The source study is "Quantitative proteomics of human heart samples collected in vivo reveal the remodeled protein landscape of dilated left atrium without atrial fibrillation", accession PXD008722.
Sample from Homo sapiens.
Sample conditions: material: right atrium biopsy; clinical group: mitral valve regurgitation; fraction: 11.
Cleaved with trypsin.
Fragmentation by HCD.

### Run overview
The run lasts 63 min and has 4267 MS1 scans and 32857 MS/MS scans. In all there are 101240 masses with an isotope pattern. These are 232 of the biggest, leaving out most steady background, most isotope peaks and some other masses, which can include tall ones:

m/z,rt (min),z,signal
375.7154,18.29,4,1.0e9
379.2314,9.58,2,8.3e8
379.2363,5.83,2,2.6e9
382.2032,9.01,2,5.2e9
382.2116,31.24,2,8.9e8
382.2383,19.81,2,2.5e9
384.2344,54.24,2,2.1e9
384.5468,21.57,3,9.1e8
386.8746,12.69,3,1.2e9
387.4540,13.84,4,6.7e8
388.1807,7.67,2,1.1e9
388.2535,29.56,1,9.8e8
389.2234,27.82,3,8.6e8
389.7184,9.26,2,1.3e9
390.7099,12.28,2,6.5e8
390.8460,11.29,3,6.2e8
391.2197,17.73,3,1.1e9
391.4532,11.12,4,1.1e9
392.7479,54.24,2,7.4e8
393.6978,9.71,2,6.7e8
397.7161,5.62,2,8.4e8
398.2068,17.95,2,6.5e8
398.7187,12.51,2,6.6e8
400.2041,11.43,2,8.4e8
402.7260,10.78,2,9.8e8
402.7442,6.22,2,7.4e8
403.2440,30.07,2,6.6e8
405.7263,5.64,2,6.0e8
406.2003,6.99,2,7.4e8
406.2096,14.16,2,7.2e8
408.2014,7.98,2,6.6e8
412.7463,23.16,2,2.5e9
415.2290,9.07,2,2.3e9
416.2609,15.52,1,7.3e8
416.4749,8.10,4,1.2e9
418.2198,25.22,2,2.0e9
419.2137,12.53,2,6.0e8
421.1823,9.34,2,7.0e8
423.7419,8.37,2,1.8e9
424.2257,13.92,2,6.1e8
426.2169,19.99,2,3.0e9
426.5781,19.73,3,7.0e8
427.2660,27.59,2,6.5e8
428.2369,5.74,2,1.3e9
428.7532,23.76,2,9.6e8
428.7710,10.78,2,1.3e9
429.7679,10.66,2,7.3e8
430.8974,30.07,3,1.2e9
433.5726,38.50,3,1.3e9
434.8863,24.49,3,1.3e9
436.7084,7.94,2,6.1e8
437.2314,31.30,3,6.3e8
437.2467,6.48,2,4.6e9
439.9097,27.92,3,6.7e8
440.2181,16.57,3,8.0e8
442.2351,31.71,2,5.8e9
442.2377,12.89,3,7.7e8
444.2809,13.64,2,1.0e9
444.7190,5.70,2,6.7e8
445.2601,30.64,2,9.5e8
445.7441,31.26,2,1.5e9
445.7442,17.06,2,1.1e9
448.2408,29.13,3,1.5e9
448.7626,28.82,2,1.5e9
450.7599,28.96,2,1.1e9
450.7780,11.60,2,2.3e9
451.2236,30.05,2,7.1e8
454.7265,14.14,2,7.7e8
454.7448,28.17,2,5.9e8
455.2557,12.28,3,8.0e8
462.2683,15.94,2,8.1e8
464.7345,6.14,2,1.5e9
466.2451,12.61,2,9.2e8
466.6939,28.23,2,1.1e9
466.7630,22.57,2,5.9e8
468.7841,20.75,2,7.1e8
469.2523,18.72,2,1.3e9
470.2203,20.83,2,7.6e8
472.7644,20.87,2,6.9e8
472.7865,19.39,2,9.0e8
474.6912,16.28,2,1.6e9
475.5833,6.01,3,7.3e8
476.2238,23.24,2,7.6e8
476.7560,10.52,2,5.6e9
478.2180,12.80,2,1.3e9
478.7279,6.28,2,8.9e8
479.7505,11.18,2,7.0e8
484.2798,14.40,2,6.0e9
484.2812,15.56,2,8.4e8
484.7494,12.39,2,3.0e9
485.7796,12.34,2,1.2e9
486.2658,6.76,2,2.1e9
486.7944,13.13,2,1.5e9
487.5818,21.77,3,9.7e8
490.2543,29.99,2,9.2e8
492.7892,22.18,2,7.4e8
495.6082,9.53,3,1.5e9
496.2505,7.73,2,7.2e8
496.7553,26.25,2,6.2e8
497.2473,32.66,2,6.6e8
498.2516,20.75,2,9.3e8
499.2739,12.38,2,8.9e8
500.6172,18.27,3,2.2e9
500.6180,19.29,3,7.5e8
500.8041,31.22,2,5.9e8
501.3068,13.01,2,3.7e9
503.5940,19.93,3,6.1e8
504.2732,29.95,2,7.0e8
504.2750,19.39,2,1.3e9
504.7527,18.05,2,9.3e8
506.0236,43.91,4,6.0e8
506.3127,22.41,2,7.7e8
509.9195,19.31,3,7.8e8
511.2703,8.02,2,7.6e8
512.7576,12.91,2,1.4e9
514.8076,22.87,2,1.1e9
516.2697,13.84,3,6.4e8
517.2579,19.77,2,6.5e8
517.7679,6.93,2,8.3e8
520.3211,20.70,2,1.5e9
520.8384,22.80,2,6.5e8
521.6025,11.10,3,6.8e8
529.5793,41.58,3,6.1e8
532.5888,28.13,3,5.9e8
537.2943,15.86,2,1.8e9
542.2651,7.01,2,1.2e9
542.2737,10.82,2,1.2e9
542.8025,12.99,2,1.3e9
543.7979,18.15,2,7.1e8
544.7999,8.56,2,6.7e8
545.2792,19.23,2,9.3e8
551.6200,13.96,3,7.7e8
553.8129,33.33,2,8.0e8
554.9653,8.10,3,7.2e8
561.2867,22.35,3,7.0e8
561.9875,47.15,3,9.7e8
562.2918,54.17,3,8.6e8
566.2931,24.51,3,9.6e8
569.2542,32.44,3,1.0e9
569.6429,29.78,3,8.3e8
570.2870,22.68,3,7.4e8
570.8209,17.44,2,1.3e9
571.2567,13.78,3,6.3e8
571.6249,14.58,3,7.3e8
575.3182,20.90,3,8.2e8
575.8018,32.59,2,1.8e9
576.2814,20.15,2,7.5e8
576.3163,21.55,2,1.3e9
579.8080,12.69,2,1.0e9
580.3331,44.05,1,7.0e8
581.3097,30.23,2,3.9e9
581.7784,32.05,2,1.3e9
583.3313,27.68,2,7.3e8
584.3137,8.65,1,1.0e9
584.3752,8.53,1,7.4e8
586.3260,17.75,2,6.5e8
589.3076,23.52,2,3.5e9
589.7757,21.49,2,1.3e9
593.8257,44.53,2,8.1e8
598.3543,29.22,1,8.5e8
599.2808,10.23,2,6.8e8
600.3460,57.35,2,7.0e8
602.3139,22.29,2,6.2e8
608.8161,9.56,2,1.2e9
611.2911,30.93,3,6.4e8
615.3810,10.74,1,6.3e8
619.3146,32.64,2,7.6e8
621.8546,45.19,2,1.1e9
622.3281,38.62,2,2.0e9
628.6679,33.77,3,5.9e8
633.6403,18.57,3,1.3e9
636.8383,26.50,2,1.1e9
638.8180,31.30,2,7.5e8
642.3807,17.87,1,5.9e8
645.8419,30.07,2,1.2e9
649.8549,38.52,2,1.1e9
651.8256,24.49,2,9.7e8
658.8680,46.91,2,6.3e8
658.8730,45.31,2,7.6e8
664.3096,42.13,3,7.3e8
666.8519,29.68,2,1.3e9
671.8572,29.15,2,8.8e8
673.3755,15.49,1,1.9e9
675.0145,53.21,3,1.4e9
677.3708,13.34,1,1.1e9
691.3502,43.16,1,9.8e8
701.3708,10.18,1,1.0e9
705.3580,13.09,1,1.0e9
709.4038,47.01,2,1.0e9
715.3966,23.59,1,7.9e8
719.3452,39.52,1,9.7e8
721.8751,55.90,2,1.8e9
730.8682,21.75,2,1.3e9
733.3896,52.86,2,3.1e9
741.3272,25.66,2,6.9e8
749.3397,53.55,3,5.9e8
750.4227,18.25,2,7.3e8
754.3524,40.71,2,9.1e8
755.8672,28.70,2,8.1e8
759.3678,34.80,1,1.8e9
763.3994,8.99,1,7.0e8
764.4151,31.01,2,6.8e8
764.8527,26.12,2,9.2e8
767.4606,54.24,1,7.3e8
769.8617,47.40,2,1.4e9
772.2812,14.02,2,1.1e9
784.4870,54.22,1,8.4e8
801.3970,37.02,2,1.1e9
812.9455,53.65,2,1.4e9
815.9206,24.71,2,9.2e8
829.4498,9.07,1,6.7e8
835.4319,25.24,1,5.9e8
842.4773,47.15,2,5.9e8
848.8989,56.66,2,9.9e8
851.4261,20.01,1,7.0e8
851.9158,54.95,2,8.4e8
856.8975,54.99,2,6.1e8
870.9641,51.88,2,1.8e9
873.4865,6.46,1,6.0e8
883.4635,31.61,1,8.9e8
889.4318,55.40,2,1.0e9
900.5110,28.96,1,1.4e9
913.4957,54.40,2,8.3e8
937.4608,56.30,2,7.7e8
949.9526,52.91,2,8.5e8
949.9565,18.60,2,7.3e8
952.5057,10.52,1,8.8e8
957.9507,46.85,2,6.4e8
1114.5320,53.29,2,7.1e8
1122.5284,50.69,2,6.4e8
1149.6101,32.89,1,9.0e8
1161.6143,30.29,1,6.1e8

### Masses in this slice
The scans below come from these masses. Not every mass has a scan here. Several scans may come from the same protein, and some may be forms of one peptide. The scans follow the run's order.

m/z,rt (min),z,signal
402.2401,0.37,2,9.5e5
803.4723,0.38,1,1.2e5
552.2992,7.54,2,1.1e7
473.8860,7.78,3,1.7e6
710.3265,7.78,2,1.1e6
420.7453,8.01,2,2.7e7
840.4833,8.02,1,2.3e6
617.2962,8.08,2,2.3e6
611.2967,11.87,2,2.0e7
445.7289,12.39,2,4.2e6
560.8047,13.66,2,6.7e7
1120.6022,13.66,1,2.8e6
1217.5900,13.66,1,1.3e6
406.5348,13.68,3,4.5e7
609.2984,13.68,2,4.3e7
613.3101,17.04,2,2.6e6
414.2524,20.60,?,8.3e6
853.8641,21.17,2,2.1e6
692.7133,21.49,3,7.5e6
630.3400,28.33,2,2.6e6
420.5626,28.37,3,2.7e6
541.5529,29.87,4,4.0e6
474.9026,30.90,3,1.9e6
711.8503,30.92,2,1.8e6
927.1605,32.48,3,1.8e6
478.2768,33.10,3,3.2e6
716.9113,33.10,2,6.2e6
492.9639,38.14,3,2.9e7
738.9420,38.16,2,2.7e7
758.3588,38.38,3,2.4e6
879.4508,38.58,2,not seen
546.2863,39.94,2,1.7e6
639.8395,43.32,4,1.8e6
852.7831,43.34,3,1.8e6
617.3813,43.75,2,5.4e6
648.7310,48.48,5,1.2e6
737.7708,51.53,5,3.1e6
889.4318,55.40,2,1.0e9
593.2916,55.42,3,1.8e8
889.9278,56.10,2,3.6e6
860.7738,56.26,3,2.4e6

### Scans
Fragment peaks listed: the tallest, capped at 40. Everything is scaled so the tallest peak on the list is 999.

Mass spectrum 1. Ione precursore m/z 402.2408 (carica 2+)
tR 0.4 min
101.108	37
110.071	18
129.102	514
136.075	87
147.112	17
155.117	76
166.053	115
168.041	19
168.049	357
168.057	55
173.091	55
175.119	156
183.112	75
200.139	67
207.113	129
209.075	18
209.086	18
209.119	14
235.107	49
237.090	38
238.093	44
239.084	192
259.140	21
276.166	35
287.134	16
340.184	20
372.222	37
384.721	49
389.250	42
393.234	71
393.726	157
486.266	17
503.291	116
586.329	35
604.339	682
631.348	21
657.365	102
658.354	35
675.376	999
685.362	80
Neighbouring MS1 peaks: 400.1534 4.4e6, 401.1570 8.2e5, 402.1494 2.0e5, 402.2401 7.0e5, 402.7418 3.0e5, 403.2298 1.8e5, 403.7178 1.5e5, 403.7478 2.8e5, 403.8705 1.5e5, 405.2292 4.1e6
Peak annotations: 101.108 a1 | 173.091 internal AT | 175.119 y1 | 183.112 b2-NH3 | 200.139 b2 | 259.140 y2-NH3 | 276.166 y2 | 287.134 internal ATN | 372.222 y3-NH3 | 389.250 y3 | 393.234 precursor-H2O++ | 393.726 precursor-NH3++ | 486.266 y4-NH3 | 503.291 y4 | 586.329 y5-H2O | 604.339 y5 | 657.365 y6-H2O | 658.354 y6-NH3 | 675.376 y6
Proposed sequence: KATNLTR
Assignment confidence: near certain
Source protein: Lipopolysaccharide-responsive and beige-like anchor protein (LRBA, P50851)

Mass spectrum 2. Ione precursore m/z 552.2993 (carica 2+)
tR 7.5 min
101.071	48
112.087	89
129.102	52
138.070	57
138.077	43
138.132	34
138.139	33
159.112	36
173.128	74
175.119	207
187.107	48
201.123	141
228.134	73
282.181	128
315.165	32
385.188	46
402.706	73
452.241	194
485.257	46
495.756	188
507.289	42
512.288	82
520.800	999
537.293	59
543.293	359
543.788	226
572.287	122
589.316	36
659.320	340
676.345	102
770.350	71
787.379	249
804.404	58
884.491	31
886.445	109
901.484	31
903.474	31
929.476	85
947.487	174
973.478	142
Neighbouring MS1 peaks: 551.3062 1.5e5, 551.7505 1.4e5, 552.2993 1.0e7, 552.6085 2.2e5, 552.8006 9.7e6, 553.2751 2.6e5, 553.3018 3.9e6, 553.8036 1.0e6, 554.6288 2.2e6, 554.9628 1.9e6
Peak annotations: 101.071 Q immonium | 112.087 R-NH3 immonium | 159.112 internal SV-CO | 173.128 a2 | 175.119 y1 | 187.107 internal SV | 201.123 b2 | 228.134 internal VQ | 282.181 b3-H2O | 315.165 internal SVQ | 402.706 y7++ | 452.241 y8++ | 485.257 y4-NH3 | 495.756 y9++ | 543.293 precursor-H2O++ | 543.788 precursor-NH3++ | 572.287 y5-NH3 | 589.316 y5 | 659.320 y6-NH3 | 676.345 y6 | 787.379 y7-NH3 | 804.404 y7 | 886.445 y8-NH3 | 901.484 a9 | 903.474 y8 | 929.476 b9 | 973.478 y9-NH3
Proposed sequence: LSVQSSGNRR
Assignment confidence: near certain
Source protein: Exocyst complex component 1 (EXOC1, Q9NV70)

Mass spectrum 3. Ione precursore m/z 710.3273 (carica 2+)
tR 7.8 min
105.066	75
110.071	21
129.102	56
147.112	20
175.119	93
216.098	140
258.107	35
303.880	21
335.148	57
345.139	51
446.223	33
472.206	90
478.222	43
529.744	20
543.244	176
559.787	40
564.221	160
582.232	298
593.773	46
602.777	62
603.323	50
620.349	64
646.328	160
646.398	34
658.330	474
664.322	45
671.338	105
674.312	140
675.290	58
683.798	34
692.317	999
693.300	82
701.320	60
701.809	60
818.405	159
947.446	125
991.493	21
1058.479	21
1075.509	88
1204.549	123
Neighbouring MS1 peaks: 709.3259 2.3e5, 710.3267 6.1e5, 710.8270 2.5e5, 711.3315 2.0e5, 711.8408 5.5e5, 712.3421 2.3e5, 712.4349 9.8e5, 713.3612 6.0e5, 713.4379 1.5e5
Peak annotations: 110.071 H immonium | 175.119 y1 | 216.098 b2 | 335.148 y2 | 345.139 b3 | 472.206 y3 | 529.744 y8-NH3++ | 543.244 y4 | 593.773 y9-H2O++ | 602.777 y9++ | 671.338 y5 | 701.320 precursor-H2O++ | 701.809 precursor-NH3++ | 818.405 y6 | 947.446 y7 | 1058.479 y8-NH3 | 1075.509 y8 | 1204.549 y9
Proposed sequence: SQEQEFKAHC(+57.02)R
Assignment confidence: near certain
Source protein: Coiled-coil domain-containing protein 93 (CCDC93, Q567U6)

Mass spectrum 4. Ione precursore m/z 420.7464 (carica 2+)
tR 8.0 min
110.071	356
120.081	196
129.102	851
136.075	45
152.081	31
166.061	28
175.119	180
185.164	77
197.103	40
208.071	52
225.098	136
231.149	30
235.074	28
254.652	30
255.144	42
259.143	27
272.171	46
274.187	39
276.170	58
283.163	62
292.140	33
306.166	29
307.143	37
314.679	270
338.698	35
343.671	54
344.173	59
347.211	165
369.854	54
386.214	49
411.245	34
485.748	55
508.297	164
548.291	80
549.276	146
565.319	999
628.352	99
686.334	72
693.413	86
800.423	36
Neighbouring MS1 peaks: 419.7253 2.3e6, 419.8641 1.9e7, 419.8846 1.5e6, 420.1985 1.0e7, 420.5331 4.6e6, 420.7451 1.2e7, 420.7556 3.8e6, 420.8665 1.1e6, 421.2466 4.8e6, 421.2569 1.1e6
Peak annotations: 110.071 H immonium | 120.081 F immonium | 175.119 y1 | 254.652 y4++ | 259.143 b2-NH3 | 274.187 y2 | 276.170 b2 | 283.163 y5++ | 292.140 internal GPH | 338.698 y6-NH3++ | 347.211 y6++ | 411.245 y3 | 508.297 y4 | 548.291 y5-NH3 | 565.319 y5 | 693.413 y6
Proposed sequence: FKGPHVR
Assignment confidence: near certain
Source protein: Target of Nesh-SH3 (ABI3BP, Q7Z7G0)

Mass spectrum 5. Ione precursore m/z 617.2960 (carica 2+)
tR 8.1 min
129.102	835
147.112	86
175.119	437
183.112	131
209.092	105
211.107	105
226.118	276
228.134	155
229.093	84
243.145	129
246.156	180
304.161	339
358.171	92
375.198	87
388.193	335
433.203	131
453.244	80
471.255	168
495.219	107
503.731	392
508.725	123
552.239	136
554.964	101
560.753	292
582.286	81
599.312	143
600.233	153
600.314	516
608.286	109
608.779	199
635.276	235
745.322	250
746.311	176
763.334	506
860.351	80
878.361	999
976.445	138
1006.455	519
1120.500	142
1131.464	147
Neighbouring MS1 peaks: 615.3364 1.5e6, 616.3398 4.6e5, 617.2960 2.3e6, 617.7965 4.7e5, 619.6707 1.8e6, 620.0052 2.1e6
Peak annotations: 175.119 y1 | 211.107 b2-NH3 | 228.134 b2 | 243.145 internal NK | 304.161 y2 | 358.171 internal NKD | 433.203 y3 | 453.244 b4-H2O | 471.255 b4 | 495.219 y7-NH3++ | 503.731 y7++ | 552.239 y8-NH3++ | 560.753 y8++ | 582.286 b5-NH3 | 599.312 b5 | 608.286 precursor-H2O++ | 608.779 precursor-NH3++ | 635.276 y4 | 745.322 y5-H2O | 746.311 y5-NH3 | 763.334 y5 | 860.351 y6-H2O | 878.361 y6 | 1006.455 y7 | 1120.500 y8
Proposed sequence: LNKDQW(+15.99)EER
Assignment confidence: very likely
Source protein: Moesin (MSN, P26038)

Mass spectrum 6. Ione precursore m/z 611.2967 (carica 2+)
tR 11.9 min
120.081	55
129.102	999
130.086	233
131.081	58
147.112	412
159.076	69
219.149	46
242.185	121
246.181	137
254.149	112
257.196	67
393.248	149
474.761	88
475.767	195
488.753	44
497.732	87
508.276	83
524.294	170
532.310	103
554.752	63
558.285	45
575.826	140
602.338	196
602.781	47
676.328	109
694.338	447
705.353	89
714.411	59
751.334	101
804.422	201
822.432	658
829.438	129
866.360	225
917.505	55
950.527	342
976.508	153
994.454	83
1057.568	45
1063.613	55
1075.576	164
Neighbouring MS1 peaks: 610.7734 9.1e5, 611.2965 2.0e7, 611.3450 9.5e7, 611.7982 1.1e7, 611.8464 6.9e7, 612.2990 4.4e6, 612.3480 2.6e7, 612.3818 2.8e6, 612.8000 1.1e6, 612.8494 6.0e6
Peak annotations: 497.732 y7++ | 554.752 y8++ | 602.781 precursor-NH3++ | 751.334 y5 | 866.360 y6 | 994.454 y7
Proposed sequence: LNKDQW(+3.99)EER
Assignment confidence: long shot
Source protein: Moesin (MSN, P26038), if the peptide is right

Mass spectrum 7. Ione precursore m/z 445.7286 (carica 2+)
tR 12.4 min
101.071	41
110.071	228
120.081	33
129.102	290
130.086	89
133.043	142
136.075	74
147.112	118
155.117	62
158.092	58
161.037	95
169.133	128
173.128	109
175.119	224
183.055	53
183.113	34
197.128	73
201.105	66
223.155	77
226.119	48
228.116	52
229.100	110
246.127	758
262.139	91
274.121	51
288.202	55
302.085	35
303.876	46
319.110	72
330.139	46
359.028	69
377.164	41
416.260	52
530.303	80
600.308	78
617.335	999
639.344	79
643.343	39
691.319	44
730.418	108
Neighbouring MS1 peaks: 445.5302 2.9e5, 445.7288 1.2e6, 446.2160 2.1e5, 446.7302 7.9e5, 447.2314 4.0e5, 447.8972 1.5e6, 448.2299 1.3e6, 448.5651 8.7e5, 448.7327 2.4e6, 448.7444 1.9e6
Peak annotations: 101.071 Q immonium | 133.043 a1 | 158.092 y1-NH3 | 175.119 y1 | 246.127 a2 | 274.121 b2 | 288.202 y2 | 330.139 internal SNQ | 416.260 y3 | 530.303 y4 | 600.308 y5-NH3 | 617.335 y5 | 730.418 y6
Proposed sequence: C(+57.02)ISNQIR
Assignment confidence: near certain
Source protein: Exocyst complex component 1 (EXOC1, Q9NV70)

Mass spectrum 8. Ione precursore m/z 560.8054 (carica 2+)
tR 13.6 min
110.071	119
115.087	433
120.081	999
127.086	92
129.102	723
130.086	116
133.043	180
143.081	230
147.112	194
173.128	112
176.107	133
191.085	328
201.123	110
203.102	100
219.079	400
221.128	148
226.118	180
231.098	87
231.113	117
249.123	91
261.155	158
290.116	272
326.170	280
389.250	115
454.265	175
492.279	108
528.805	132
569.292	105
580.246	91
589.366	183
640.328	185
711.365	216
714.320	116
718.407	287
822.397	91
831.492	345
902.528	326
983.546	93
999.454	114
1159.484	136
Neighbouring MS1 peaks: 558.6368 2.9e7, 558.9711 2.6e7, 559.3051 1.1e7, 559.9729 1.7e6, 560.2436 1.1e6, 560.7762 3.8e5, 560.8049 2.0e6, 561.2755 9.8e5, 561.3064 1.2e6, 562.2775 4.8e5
Peak annotations: 129.102 y1-H2O | 130.086 y1-NH3 | 147.112 y1 | 191.085 a2 | 219.079 b2 | 226.118 b3-CH4SO | 261.155 y3 | 290.116 b3 | 389.250 y4 | 528.805 precursor-CH4SO++ | 589.366 y6 | 718.407 y7 | 831.492 y8 | 902.528 y9
Proposed sequence: M(+15.99)AALESLKGGK
Assignment confidence: near certain
Source protein: Myomesin-1 (MYOM1, P52179)

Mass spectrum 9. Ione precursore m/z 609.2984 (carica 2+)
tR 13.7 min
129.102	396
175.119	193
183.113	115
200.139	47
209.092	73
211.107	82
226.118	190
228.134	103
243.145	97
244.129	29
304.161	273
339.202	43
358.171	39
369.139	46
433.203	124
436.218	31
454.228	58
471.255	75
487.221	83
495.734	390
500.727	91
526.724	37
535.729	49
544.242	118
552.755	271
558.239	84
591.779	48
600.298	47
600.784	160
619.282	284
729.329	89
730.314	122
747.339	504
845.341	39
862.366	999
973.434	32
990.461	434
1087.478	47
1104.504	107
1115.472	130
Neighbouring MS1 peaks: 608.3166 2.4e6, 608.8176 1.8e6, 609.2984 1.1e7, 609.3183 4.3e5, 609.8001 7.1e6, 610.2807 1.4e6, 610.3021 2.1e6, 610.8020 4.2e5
Compared with scan 5, the neutral mass is about 16.00 Da lighter. Shared peaks include scan 5's b2, b4, y1, y2 and y3. Shifted by that mass, divided by the ion's charge: that scan's y4 to 619.282, y5 to 747.339, y6 to 862.366, y7 to 990.461, y7++ to 495.734.
Peak annotations: 175.119 y1 | 200.139 a2 | 211.107 b2-NH3 | 228.134 b2 | 243.145 internal NK | 244.129 internal KD | 304.161 y2 | 339.202 b3-NH3 | 358.171 internal NKD | 433.203 y3 | 454.228 b4-NH3 | 471.255 b4 | 487.221 y7-NH3++ | 495.734 y7++ | 544.242 y8-NH3++ | 552.755 y8++ | 600.298 precursor-H2O++ | 600.784 precursor-NH3++ | 619.282 y4 | 729.329 y5-H2O | 730.314 y5-NH3 | 747.339 y5 | 845.341 y6-NH3 | 862.366 y6 | 973.434 y7-NH3 | 990.461 y7 | 1087.478 y8-NH3 | 1104.504 y8
Proposed sequence: LNKDQWEER
Assignment confidence: near certain
Source protein: Moesin (MSN, P26038)

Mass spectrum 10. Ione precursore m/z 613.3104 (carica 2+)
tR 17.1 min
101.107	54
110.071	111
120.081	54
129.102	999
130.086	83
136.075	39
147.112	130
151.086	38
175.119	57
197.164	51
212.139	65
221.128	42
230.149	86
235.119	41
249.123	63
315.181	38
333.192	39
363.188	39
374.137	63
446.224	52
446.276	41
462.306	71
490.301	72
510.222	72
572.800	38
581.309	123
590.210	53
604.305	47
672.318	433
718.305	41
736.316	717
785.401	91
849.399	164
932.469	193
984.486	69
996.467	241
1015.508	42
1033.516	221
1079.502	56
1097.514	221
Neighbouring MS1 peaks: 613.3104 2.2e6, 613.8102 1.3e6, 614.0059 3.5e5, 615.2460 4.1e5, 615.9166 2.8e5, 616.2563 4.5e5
Peak annotations: 101.107 a1 | 120.081 F immonium | 129.102 y1-H2O | 130.086 y1-NH3 | 147.112 y1 | 212.139 b2-H2O | 221.128 internal TF-CO | 230.149 b2 | 249.123 internal TF | 363.188 y3 | 374.137 internal PEM(+15.99) | 446.224 y4-CH4SO | 462.306 a4 | 490.301 b4 | 510.222 y4 | 581.309 precursor-CH4SO++ | 590.210 internal PEM(+15.99)SE | 604.305 precursor-H2O++ | 672.318 y6-CH4SO | 718.305 y6-H2O | 736.316 y6 | 785.401 y7-CH4SO | 849.399 y7 | 932.469 y8-CH4SO | 996.467 y8 | 1015.508 b9-CH4SO | 1033.516 y9-CH4SO | 1079.502 b9 | 1097.514 y9
Proposed sequence: KTFLPEM(+15.99)SEK
Assignment confidence: near certain
Source protein: NADH dehydrogenase [ubiquinone] 1 alpha subcomplex subunit 10, mitochondrial (NDUFA10, O95299)

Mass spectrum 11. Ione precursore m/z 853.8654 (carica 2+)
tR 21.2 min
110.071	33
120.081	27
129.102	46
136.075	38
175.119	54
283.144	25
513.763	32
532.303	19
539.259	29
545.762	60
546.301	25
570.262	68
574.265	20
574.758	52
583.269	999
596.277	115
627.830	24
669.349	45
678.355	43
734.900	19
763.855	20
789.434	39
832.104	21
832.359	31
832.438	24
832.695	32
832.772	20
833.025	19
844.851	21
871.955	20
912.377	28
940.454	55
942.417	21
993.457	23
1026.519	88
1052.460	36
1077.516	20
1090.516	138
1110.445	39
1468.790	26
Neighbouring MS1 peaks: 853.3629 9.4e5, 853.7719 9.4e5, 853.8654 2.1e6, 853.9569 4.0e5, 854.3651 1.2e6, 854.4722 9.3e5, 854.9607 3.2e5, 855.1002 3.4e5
Peak annotations: 120.081 F immonium | 136.075 Y immonium | 175.119 y1 | 283.144 a2 | 539.259 y4 | 570.262 internal PRSND | 574.265 y10-H2O++ | 574.758 y10-NH3++ | 583.269 y10++ | 596.277 y5 | 844.851 precursor-NH3++ | 912.377 y8 | 1110.445 b9
Proposed sequence: FYDDPRSNDGNSYR selected as M+1
Assignment confidence: likely
Source protein: NADH dehydrogenase [ubiquinone] 1 alpha subcomplex subunit 10, mitochondrial (NDUFA10, O95299), if the peptide is right

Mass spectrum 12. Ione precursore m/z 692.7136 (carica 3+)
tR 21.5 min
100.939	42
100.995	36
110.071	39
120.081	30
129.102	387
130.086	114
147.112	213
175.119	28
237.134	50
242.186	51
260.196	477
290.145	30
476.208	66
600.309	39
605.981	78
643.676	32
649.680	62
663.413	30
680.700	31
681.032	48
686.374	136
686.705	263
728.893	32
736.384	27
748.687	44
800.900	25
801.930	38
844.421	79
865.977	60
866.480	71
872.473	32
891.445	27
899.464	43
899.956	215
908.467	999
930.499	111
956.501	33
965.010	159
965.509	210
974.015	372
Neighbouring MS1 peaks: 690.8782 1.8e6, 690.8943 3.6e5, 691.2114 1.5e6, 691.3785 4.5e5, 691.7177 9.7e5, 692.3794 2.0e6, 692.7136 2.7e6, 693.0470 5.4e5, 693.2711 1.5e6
Peak annotations: none made
Proposed sequence: no reliable match

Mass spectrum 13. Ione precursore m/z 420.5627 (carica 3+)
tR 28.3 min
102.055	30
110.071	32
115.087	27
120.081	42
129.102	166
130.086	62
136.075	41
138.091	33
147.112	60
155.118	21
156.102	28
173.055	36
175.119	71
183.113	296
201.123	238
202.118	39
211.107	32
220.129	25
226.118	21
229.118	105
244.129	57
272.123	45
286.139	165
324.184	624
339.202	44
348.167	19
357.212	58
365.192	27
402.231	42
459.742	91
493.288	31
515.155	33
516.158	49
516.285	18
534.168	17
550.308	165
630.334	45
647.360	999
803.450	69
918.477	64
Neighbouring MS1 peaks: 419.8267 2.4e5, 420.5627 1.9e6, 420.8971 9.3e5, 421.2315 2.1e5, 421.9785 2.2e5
Peak annotations: 102.055 a1 | 173.055 internal DG | 175.119 y1 | 201.123 a2 | 211.107 b2-H2O | 229.118 b2 | 272.123 internal DGV | 286.139 internal IDG | 324.184 y5++ | 348.167 y2-NH3 | 365.192 y2 | 402.231 y7++ | 459.742 y8++ | 493.288 y3 | 516.285 y9++ | 550.308 y4 | 630.334 y5-NH3 | 647.360 y5 | 803.450 y7 | 918.477 y8
Proposed sequence: EVIDGVPGKW(+3.99)R
Assignment confidence: very likely
Source protein: Myomesin-1 (MYOM1, P52179)

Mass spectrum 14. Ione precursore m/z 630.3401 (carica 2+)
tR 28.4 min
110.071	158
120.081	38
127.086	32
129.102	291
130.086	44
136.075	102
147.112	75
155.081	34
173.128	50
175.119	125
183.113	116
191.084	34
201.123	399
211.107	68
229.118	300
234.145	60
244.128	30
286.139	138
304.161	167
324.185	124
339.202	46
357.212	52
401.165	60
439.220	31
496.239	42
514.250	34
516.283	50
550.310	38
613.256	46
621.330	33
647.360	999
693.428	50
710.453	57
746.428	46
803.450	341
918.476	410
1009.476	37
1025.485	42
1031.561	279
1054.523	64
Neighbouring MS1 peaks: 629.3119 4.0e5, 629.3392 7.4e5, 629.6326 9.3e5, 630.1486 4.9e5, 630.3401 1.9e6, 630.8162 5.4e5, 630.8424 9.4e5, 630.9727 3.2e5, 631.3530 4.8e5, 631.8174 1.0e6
The same neutral mass as scan 13, at another charge and at about the same time. The peaks in common include that scan's b2, y1, y4, y5, y5++, y7, y8 and y9++.
Peak annotations: 127.086 internal PG-CO | 155.081 internal PG | 175.119 y1 | 201.123 a2 | 211.107 b2-H2O | 229.118 b2 | 286.139 internal IDG | 324.185 y5++ | 439.220 b4-H2O | 496.239 b5-H2O | 514.250 b5 | 516.283 y9++ | 550.310 y4 | 621.330 precursor-H2O++ | 647.360 y5 | 746.428 y6 | 803.450 y7 | 918.476 y8 | 1031.561 y9
Proposed sequence: EVIDGVPGKW(+3.99)R
Assignment confidence: very likely
Source protein: Myomesin-1 (MYOM1, P52179)

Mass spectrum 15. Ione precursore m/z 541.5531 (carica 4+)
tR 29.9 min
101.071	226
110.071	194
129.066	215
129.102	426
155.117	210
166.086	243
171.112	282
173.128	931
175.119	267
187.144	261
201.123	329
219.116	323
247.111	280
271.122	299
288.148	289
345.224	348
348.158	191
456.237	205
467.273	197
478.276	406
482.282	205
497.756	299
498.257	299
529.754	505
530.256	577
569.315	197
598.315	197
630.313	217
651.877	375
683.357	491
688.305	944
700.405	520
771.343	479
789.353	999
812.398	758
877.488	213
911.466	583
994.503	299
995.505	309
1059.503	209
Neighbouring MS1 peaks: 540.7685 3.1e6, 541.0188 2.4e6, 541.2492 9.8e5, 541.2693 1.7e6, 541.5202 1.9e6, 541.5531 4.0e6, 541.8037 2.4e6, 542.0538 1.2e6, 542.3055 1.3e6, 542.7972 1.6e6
Peak annotations: 101.071 a2 | 110.071 H immonium | 129.066 b2 | 129.102 y1-H2O | 467.273 y14+++ | 478.276 y4 | 651.877 y13++ | 700.405 y14++ | 877.488 y9
Proposed sequence: GAPTPPAATPPSLKGGLATPPHK
Assignment confidence: toss-up
Source protein: Nascent polypeptide-associated complex subunit alpha, muscle-specific form (NACA, E9PAV3), if the peptide is right
Probable co-eluting peptide: MRPSTDTITVM(+15.99)VENSHGLR (4+, m/z 540.77): 175.119 y1 | 288.148 b2 | 345.224 y3 | 482.282 y4 | 569.315 y5 | 683.357 y6 | 688.305 b6 | 789.353 b7 | 812.398 y7 | 911.466 y8

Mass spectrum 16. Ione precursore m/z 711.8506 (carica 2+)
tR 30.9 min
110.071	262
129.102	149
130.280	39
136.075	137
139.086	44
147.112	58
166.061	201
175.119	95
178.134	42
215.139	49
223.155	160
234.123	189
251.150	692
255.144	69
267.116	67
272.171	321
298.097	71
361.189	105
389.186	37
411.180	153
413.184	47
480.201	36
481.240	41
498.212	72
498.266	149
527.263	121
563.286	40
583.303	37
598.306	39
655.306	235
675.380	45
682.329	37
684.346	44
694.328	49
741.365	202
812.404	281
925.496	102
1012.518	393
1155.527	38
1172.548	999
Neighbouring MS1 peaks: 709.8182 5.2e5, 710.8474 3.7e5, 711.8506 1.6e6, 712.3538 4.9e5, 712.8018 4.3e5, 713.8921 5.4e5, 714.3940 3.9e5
Peak annotations: 110.071 H immonium | 175.119 y1 | 223.155 a2 | 251.150 b2 | 255.144 y2-NH3 | 272.171 y2 | 298.097 internal HC(+57.02) | 411.180 b3 | 413.184 internal WPE | 480.201 b4-H2O | 481.240 y4-NH3 | 498.212 b4 | 498.266 y4 | 655.306 y11++ | 682.329 b6 | 684.346 y5 | 741.365 y6 | 812.404 y7 | 1012.518 y9 | 1155.527 y10-NH3 | 1172.548 y10
Proposed sequence: LHC(+57.02)SIAGWPEPR
Assignment confidence: near certain
Source protein: Myomesin-1 (MYOM1, P52179)

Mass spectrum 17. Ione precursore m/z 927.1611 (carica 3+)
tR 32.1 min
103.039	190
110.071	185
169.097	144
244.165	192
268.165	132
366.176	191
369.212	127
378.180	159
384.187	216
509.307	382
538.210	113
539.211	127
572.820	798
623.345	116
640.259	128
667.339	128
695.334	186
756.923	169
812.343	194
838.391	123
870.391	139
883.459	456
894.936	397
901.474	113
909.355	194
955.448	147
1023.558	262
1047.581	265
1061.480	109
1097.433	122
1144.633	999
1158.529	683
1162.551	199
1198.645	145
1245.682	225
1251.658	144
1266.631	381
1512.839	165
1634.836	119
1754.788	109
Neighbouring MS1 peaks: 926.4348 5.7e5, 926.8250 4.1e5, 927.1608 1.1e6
Peak annotations: 169.097 internal PA | 244.165 y2 | 268.165 internal PAV | 366.176 b5-H2O | 369.212 internal PAVT | 384.187 b5 | 509.307 y5 | 572.820 y11++ | 623.345 y12++ | 756.923 y15++ | 955.448 b11 | 1047.581 y10 | 1144.633 y11 | 1245.682 y12 | 1266.631 b14 | 1512.839 y15 | 1634.836 b18
Proposed sequence: GGPATPSSKGDPTLPAVTPPSPKEPPAPK selected as M+1
Assignment confidence: very likely
Source protein: Nascent polypeptide-associated complex subunit alpha, muscle-specific form (NACA, E9PAV3)

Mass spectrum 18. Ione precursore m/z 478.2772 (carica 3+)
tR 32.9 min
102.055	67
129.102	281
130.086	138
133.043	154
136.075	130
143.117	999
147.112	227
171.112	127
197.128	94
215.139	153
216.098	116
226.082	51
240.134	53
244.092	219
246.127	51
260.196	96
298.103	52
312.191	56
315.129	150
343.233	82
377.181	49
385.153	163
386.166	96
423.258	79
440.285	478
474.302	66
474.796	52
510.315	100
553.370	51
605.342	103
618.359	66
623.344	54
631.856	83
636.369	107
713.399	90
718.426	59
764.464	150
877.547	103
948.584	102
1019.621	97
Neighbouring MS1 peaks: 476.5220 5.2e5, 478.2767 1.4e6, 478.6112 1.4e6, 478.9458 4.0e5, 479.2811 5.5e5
Peak annotations: 102.055 E immonium | 129.102 y1-H2O | 130.086 y1-NH3 | 136.075 Y immonium | 143.117 a2 | 147.112 y1 | 171.112 b2 | 216.098 internal NE-CO | 226.082 internal NE-H2O | 244.092 internal NE | 260.196 y2 | 315.129 internal NEA | 377.181 internal NVY | 386.166 internal NEAA | 423.258 y3 | 474.796 y8++ | 510.315 y9++ | 623.344 y11-NH3++ | 631.856 y11++ | 636.369 y5 | 764.464 y6 | 877.547 y7 | 948.584 y8 | 1019.621 y9
Proposed sequence: GLNEAAIKNVYLK
Assignment confidence: near certain
Source protein: Myomesin-1 (MYOM1, P52179)

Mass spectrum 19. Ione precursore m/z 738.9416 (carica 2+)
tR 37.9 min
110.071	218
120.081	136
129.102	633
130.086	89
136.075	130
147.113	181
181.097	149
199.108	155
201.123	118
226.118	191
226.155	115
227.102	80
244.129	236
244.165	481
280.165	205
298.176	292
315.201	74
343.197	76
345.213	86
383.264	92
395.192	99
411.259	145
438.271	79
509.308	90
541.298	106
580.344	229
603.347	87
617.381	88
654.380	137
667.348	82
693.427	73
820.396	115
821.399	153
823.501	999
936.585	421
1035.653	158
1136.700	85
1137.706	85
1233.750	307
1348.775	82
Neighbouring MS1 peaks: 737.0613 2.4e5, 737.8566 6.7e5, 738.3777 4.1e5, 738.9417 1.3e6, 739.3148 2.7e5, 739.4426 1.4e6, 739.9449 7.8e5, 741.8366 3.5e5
Peak annotations: 129.102 y1-H2O | 130.086 y1-NH3 | 147.113 y1 | 181.097 internal PT-H2O | 199.108 internal PT | 201.123 internal TV | 226.118 b2-H2O | 226.155 y2-H2O | 227.102 b2-NH3 | 244.129 b2 | 244.165 y2 | 298.176 y3-NH3 | 315.201 y3 | 411.259 internal PTVL | 438.271 internal PLVQ | 509.308 internal PLVQA | 541.298 b5 | 580.344 internal PLVQAA | 617.381 y12++ | 654.380 b6 | 823.501 y8 | 936.585 y9 | 1035.653 y10 | 1136.700 y11 | 1137.706 y11 M+1 | 1233.750 y12 | 1348.775 y13
Proposed sequence: KDPTVLPLVQAAPK
Assignment confidence: near certain
Source protein: Nascent polypeptide-associated complex subunit alpha, muscle-specific form (NACA, E9PAV3)

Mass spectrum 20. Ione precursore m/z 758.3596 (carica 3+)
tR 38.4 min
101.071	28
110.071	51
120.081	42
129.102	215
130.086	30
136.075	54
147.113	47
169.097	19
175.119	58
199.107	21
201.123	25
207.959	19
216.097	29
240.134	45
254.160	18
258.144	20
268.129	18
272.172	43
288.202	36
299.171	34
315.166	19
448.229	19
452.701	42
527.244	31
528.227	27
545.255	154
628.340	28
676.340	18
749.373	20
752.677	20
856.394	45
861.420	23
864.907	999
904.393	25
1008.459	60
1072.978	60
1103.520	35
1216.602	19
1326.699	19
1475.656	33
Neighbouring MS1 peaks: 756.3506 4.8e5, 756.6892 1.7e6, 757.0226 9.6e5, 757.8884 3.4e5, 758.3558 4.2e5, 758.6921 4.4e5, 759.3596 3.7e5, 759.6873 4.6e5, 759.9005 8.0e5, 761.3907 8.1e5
Peak annotations: 175.119 y1 | 240.134 b2-H2O | 254.160 internal PR | 258.144 b2 | 448.229 y3 | 527.244 b5-H2O | 528.227 b5-NH3 | 545.255 b5 | 676.340 y5 | 752.677 precursor-NH3+++ | 856.394 y14-NH3++ | 861.420 y7 | 864.907 y14++ | 1008.459 y17++ | 1072.978 y18++ | 1475.656 y12
Proposed sequence: KEATDPRPC(+57.02)EVENAVESWR
Assignment confidence: very likely
Source protein: F-actin-capping protein subunit alpha-2 (CAPZA2, P47755)

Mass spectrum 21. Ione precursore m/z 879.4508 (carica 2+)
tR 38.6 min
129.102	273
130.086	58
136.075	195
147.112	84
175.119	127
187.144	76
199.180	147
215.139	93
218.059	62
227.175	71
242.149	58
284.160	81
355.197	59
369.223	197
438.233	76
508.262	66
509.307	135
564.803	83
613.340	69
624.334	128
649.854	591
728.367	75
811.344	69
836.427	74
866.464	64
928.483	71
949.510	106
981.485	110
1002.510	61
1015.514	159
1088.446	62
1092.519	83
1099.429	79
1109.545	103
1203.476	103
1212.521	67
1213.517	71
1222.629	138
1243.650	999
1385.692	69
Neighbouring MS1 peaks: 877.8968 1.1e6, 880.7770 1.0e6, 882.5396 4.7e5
Peak annotations: 129.102 y1-H2O | 130.086 y1-NH3 | 136.075 Y immonium | 147.112 y1 | 187.144 a2 | 215.139 b2 | 284.160 b3-H2O | 355.197 b4-H2O | 509.307 y4 | 624.334 y5 | 866.464 y7 | 981.485 y8 | 1092.519 y9-NH3 | 1109.545 y9 | 1222.629 y10 | 1385.692 y11
Proposed sequence: ITSAYLQDIEN(+0.98)AYKK
Assignment confidence: near certain
Source protein: NADH dehydrogenase [ubiquinone] 1 alpha subcomplex subunit 10, mitochondrial (NDUFA10, O95299)

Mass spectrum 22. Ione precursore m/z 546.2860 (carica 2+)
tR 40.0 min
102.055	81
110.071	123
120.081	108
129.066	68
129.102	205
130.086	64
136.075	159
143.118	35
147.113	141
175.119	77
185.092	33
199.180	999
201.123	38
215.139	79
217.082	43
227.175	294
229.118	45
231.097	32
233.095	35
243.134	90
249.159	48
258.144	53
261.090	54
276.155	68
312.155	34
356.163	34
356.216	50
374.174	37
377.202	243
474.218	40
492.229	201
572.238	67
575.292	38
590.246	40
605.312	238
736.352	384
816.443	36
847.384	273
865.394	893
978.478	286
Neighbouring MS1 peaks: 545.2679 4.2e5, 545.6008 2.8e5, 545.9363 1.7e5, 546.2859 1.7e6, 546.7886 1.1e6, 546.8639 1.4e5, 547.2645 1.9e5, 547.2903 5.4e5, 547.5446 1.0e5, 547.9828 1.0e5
Peak annotations: 102.055 E immonium | 129.102 y1-H2O | 130.086 y1-NH3 | 147.113 y1 | 199.180 a2 | 201.123 internal LD-CO | 215.139 internal LE-CO | 217.082 internal DT | 227.175 b2 | 229.118 internal LD | 231.097 internal TE | 233.095 internal EM-CO | 243.134 internal LE | 258.144 y2-H2O | 261.090 internal EM | 276.155 y2 | 356.163 internal LEM-H2O | 356.216 b3 | 374.174 internal LEM | 377.202 y3 | 474.218 y4-H2O | 492.229 y4 | 605.312 y5 | 736.352 y6 | 847.384 y7-H2O | 865.394 y7 | 978.478 y8
Proposed sequence: LLEMLDTEK
Assignment confidence: near certain
Source protein: Coiled-coil domain-containing protein 91 (CCDC91, Q7Z6B0)

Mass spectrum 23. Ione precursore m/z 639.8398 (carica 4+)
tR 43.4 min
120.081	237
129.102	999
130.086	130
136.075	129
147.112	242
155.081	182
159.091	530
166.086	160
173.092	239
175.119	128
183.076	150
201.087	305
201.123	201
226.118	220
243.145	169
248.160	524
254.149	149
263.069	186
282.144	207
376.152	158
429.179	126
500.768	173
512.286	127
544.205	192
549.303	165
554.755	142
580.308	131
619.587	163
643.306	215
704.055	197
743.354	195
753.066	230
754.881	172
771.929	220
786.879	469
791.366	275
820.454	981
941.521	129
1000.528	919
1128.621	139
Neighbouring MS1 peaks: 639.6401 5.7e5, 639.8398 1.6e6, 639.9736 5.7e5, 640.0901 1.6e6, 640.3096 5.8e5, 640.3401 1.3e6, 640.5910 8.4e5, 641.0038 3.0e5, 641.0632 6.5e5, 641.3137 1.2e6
Peak annotations: 120.081 F immonium | 129.102 y1-H2O | 130.086 y1-NH3 | 147.112 y1 | 155.081 internal PG | 173.092 a2 | 183.076 b2-H2O | 201.087 b2 | 243.145 internal NK | 248.160 y2 | 263.069 internal M(+15.99)D | 282.144 b3-H2O | 376.152 internal M(+15.99)DI | 429.179 b4-H2O | 500.768 y9++ | 512.286 internal PGPLF | 544.205 b5-H2O | 704.055 y19+++ | 753.066 y20+++ | 771.929 y14++ | 820.454 y15++ | 941.521 y17++ | 1000.528 y9 | 1128.621 y10
Proposed sequence: EAVM(+15.99)DINKPGPLFKPENGLLETK
Assignment confidence: very likely
Source protein: Vitamin K-dependent protein S (PROS1, P07225)

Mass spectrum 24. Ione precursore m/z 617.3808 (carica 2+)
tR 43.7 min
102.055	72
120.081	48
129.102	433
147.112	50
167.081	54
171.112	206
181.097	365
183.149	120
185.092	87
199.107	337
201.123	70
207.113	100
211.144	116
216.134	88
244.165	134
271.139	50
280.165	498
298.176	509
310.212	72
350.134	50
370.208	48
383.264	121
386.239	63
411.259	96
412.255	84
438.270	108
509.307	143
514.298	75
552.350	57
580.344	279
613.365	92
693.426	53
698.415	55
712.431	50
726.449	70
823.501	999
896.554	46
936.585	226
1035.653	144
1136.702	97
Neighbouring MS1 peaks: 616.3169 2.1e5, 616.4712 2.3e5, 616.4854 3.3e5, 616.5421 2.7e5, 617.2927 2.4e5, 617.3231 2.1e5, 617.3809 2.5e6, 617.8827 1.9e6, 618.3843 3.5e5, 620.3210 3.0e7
Compared with scan 19, this peptide measures about 243.12 Da lighter. Recurring here: that scan's y1, y2, y8, y9, y10 and y11. Moved by the same mass: scan 19's b5 to 298.176 (b3 here), b6 to 411.259 (b4 here).
Peak annotations: 129.102 y1-H2O | 147.112 y1 | 171.112 a2 | 181.097 b2-H2O | 183.149 internal LP-CO | 199.107 b2 | 201.123 internal TV | 211.144 internal LP | 244.165 y2 | 271.139 internal QAA | 280.165 b3-H2O | 298.176 b3 | 310.212 internal VLP | 370.208 internal VQAA | 383.264 a4 | 386.239 y4 | 411.259 b4 | 412.255 y8++ | 438.270 internal PLVQ | 509.307 internal PLVQA | 514.298 y5 | 580.344 internal PLVQAA | 613.365 y6 | 726.449 y7 | 823.501 y8 | 936.585 y9 | 1035.653 y10 | 1136.702 y11
Proposed sequence: PTVLPLVQAAPK
Assignment confidence: near certain
Source protein: Nascent polypeptide-associated complex subunit alpha, muscle-specific form (NACA, E9PAV3)

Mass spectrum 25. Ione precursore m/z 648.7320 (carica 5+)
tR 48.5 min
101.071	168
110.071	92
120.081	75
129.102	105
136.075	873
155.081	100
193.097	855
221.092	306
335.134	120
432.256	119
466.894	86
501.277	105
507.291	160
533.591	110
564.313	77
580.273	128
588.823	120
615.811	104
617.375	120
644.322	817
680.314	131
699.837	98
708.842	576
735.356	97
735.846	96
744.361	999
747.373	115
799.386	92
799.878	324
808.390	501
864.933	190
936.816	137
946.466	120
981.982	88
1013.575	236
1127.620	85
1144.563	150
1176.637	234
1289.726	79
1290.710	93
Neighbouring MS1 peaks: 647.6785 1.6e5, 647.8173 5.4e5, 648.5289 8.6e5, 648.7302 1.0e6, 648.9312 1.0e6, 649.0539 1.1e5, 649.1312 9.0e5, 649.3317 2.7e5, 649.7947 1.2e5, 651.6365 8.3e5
Peak annotations: 101.071 Q immonium | 110.071 H immonium | 129.102 y1-H2O | 136.075 Y immonium | 155.081 internal PG | 193.097 a2 | 221.092 b2 | 335.134 b3 | 432.256 y3 | 501.277 y8++ | 615.811 y11++ | 617.375 internal PGLLVH | 644.322 y12++ | 699.837 y13-H2O++ | 708.842 y13++ | 735.356 y14-H2O++ | 735.846 y14-NH3++ | 744.361 y14++ | 747.373 b14-NH3++ | 799.386 y15-H2O++ | 799.878 y15-NH3++ | 808.390 y15++ | 864.933 y16++ | 946.466 y17++ | 981.982 y18++ | 1144.563 y21++
Proposed sequence: GYNPGLLVHPDLAYLQAEGGGDRQLGDREK selected as M+1
Assignment confidence: very likely
Source protein: Nuclear factor NF-kappa-B p105 subunit (NFKB1, P19838)

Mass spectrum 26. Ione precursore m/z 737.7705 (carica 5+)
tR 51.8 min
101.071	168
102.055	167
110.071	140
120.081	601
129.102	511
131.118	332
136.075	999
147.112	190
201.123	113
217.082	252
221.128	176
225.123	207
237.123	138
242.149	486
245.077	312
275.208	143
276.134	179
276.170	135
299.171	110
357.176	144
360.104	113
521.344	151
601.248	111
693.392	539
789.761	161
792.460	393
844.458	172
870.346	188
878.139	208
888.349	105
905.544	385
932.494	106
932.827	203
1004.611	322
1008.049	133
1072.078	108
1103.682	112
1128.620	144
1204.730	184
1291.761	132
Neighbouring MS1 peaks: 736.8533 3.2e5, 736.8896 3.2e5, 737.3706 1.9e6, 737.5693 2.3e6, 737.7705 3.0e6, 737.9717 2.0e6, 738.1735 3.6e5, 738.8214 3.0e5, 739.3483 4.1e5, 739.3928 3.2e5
Peak annotations: 101.071 Q immonium | 102.055 E immonium | 110.071 H immonium | 120.081 F immonium | 129.102 y1-H2O | 136.075 Y immonium | 147.112 y1 | 201.123 internal TV | 217.082 internal DE-CO | 225.123 b2-NH3 | 242.149 b2 | 245.077 internal DE | 275.208 y2 | 276.134 internal FQ | 276.170 internal FK | 357.176 b3 | 360.104 internal DED | 521.344 y4 | 601.248 b5 | 693.392 y6 | 792.460 y7 | 844.458 y23+++ | 870.346 b8-H2O | 878.139 y24+++ | 888.349 b8 | 905.544 y8 | 932.494 y25+++ | 932.827 y25+++ M+1 | 1004.611 y9 | 1008.049 y19++ | 1072.078 y20++ | 1103.682 y10 | 1128.620 y21++ | 1204.730 y11 | 1291.761 y12
Proposed sequence: LQDEDEGTYTFQLQDGKATNHSTVVLVGDVFKK selected as M+2
Assignment confidence: near certain
Source protein: Myomesin-1 (MYOM1, P52179)

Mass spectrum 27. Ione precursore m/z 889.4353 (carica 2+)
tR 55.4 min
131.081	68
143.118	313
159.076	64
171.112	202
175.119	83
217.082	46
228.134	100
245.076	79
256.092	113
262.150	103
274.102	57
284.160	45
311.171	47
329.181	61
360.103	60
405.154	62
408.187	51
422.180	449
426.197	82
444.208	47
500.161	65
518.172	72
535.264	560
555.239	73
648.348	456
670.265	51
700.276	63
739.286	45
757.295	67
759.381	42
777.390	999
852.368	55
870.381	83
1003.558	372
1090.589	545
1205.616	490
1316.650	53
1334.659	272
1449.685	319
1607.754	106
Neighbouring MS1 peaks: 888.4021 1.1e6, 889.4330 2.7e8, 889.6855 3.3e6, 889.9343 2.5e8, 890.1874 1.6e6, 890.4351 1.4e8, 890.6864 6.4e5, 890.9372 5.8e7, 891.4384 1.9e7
Peak annotations: 131.081 internal GT-CO | 143.118 a2 | 159.076 internal GT | 171.112 b2 | 175.119 y1 | 217.082 internal TD | 228.134 b3 | 245.076 internal DE | 256.092 internal GTD-H2O | 262.150 y2 | 274.102 internal GTD | 311.171 b4-H2O | 329.181 b4 | 360.103 internal DED | 405.154 y3-NH3 | 422.180 y3 | 426.197 b5-H2O | 444.208 b5 | 535.264 y4 | 555.239 b6-H2O | 648.348 y5 | 670.265 b7-H2O | 757.295 b8-H2O | 759.381 y6-H2O | 777.390 y6 | 870.381 b9-H2O | 1003.558 y8 | 1090.589 y9 | 1205.616 y10 | 1316.650 y11-H2O | 1334.659 y11 | 1449.685 y12 | 1607.754 y14
Proposed sequence: GLGTDEDSLIEIIC(+57.02)SR
Assignment confidence: near certain
Source protein: Annexin A2 (ANXA2, P07355) (or a close relative)

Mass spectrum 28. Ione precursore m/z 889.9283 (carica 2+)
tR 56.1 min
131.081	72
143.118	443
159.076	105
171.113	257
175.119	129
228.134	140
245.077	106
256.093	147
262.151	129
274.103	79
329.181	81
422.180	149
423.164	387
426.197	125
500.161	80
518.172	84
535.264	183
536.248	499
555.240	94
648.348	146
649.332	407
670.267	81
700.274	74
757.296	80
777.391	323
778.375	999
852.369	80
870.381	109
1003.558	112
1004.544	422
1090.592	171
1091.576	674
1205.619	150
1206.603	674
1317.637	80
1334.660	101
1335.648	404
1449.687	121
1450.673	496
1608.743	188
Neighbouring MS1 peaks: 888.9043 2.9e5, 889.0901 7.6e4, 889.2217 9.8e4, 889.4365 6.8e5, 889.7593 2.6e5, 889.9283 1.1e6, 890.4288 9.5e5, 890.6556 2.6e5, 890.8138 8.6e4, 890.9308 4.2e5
Peak annotations: none made
Proposed sequence: not identified

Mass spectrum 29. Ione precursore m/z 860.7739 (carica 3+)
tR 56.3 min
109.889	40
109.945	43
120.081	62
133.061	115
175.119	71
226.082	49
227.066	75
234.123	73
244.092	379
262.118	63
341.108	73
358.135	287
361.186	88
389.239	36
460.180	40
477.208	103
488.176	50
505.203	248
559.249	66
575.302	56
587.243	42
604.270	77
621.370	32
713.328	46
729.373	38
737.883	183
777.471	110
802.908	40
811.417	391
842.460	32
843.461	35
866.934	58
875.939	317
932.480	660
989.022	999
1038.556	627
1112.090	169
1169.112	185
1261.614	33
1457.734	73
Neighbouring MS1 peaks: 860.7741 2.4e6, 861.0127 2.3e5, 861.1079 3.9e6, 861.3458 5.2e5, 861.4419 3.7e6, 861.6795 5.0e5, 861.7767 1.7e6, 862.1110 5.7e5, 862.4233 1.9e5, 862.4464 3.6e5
Peak annotations: 120.081 F immonium | 175.119 y1 | 226.082 b2-H2O | 227.066 b2-NH3 | 234.123 internal NF-CO | 244.092 b2 | 262.118 internal NF | 341.108 b3-NH3 | 358.135 b3 | 361.186 internal NFV | 389.239 y6++ | 477.208 a4 | 488.176 b4-NH3 | 505.203 b4 | 575.302 y9++ | 587.243 b5-NH3 | 604.270 b5 | 621.370 y5 | 729.373 y12-NH3++ | 737.883 y12++ | 777.471 y6 | 802.908 y13-NH3++ | 811.417 y13++ | 866.934 y14-H2O++ | 875.939 y14++ | 932.480 y15++ | 989.022 y16++ | 1038.556 y17++ | 1112.090 y18++ | 1169.112 y19++ | 1261.614 y10-NH3 | 1457.734 y12-NH3
Proposed sequence: DQNFVILEFPVEEQDRVLSFR
Assignment confidence: near certain
Source protein: Platelet endothelial cell adhesion molecule (PECAM1, P16284)

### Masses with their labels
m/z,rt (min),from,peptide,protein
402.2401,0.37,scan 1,KATNLTR,LRBA
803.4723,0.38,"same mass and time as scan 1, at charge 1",KATNLTR,LRBA
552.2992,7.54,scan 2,LSVQSSGNRR,EXOC1
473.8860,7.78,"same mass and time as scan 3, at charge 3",SQEQEFKAHC(+57.02)R,CCDC93
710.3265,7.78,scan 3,SQEQEFKAHC(+57.02)R,CCDC93
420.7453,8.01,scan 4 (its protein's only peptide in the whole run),FKGPHVR,ABI3BP (rests on one peptide)
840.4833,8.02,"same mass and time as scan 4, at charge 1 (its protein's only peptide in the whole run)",FKGPHVR,ABI3BP (rests on one peptide)
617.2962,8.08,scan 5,LNKDQW(+15.99)EER,MSN
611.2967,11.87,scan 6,LNKDQW(+3.99)EER (only a guess),"MSN, if the peptide is right"
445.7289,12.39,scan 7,C(+57.02)ISNQIR,EXOC1
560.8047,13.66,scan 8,M(+15.99)AALESLKGGK,MYOM1
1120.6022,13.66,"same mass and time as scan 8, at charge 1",M(+15.99)AALESLKGGK,MYOM1
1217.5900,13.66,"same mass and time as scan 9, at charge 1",LNKDQWEER,MSN
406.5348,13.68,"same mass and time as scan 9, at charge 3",LNKDQWEER,MSN
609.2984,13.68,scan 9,LNKDQWEER,MSN
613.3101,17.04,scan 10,KTFLPEM(+15.99)SEK,NDUFA10
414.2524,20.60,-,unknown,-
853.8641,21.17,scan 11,FYDDPRSNDGNSYR selected as M+1 (uncertain),"NDUFA10, if the peptide is right"
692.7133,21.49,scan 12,unknown,-
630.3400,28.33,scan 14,EVIDGVPGKW(+3.99)R,MYOM1
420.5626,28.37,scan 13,EVIDGVPGKW(+3.99)R,MYOM1
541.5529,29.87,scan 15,GAPTPPAATPPSLKGGLATPPHK (uncertain),"NACA, if the peptide is right"
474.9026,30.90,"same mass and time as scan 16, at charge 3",LHC(+57.02)SIAGWPEPR,MYOM1
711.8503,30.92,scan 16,LHC(+57.02)SIAGWPEPR,MYOM1
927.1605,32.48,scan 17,GGPATPSSKGDPTLPAVTPPSPKEPPAPK selected as M+1,NACA
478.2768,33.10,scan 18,GLNEAAIKNVYLK,MYOM1
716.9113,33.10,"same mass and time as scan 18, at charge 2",GLNEAAIKNVYLK,MYOM1
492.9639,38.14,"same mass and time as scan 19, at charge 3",KDPTVLPLVQAAPK,NACA
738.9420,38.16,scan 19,KDPTVLPLVQAAPK,NACA
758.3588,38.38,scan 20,KEATDPRPC(+57.02)EVENAVESWR,CAPZA2
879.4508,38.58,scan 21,ITSAYLQDIEN(+0.98)AYKK,NDUFA10
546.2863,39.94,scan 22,LLEMLDTEK,CCDC91
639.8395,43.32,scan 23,EAVM(+15.99)DINKPGPLFKPENGLLETK,PROS1
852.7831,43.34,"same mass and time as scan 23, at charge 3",EAVM(+15.99)DINKPGPLFKPENGLLETK,PROS1
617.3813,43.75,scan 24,PTVLPLVQAAPK,NACA
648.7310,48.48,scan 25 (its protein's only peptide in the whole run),GYNPGLLVHPDLAYLQAEGGGDRQLGDREK selected as M+1,NFKB1 (rests on one peptide)
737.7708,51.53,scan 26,LQDEDEGTYTFQLQDGKATNHSTVVLVGDVFKK selected as M+2,MYOM1
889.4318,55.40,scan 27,GLGTDEDSLIEIIC(+57.02)SR,ANXA2 (or a close relative)
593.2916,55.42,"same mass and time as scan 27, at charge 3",GLGTDEDSLIEIIC(+57.02)SR,ANXA2 (or a close relative)
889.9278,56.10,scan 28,unknown,-
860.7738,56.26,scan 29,DQNFVILEFPVEEQDRVLSFR,PECAM1

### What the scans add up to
- Scans 2 and 7: 2 peptides of Exocyst complex component 1 (EXOC1, Q9NV70). These scans cover residues 477-486 and 650-656 of its 894 residues.
- Scans 8, 13, 14, 16, 18 and 26: 5 peptides of Myomesin-1 (MYOM1, P52179). These scans cover residues 296-307, 974-984, 1089-1101, 1308-1340 and 1672-1682 of its 1685 residues.
- Scans 10 and 21: 2 peptides of NADH dehydrogenase [ubiquinone] 1 alpha subcomplex subunit 10, mitochondrial (NDUFA10, O95299). These scans cover residues 229-252 of its 355 residues. Scan 11 may belong here too.
- Scans 17, 19 and 24: 3 peptides of Nascent polypeptide-associated complex subunit alpha, muscle-specific form (NACA, E9PAV3). These scans cover residues 555-568 and 1454-1482 of its 2078 residues. Scan 15 may belong here too.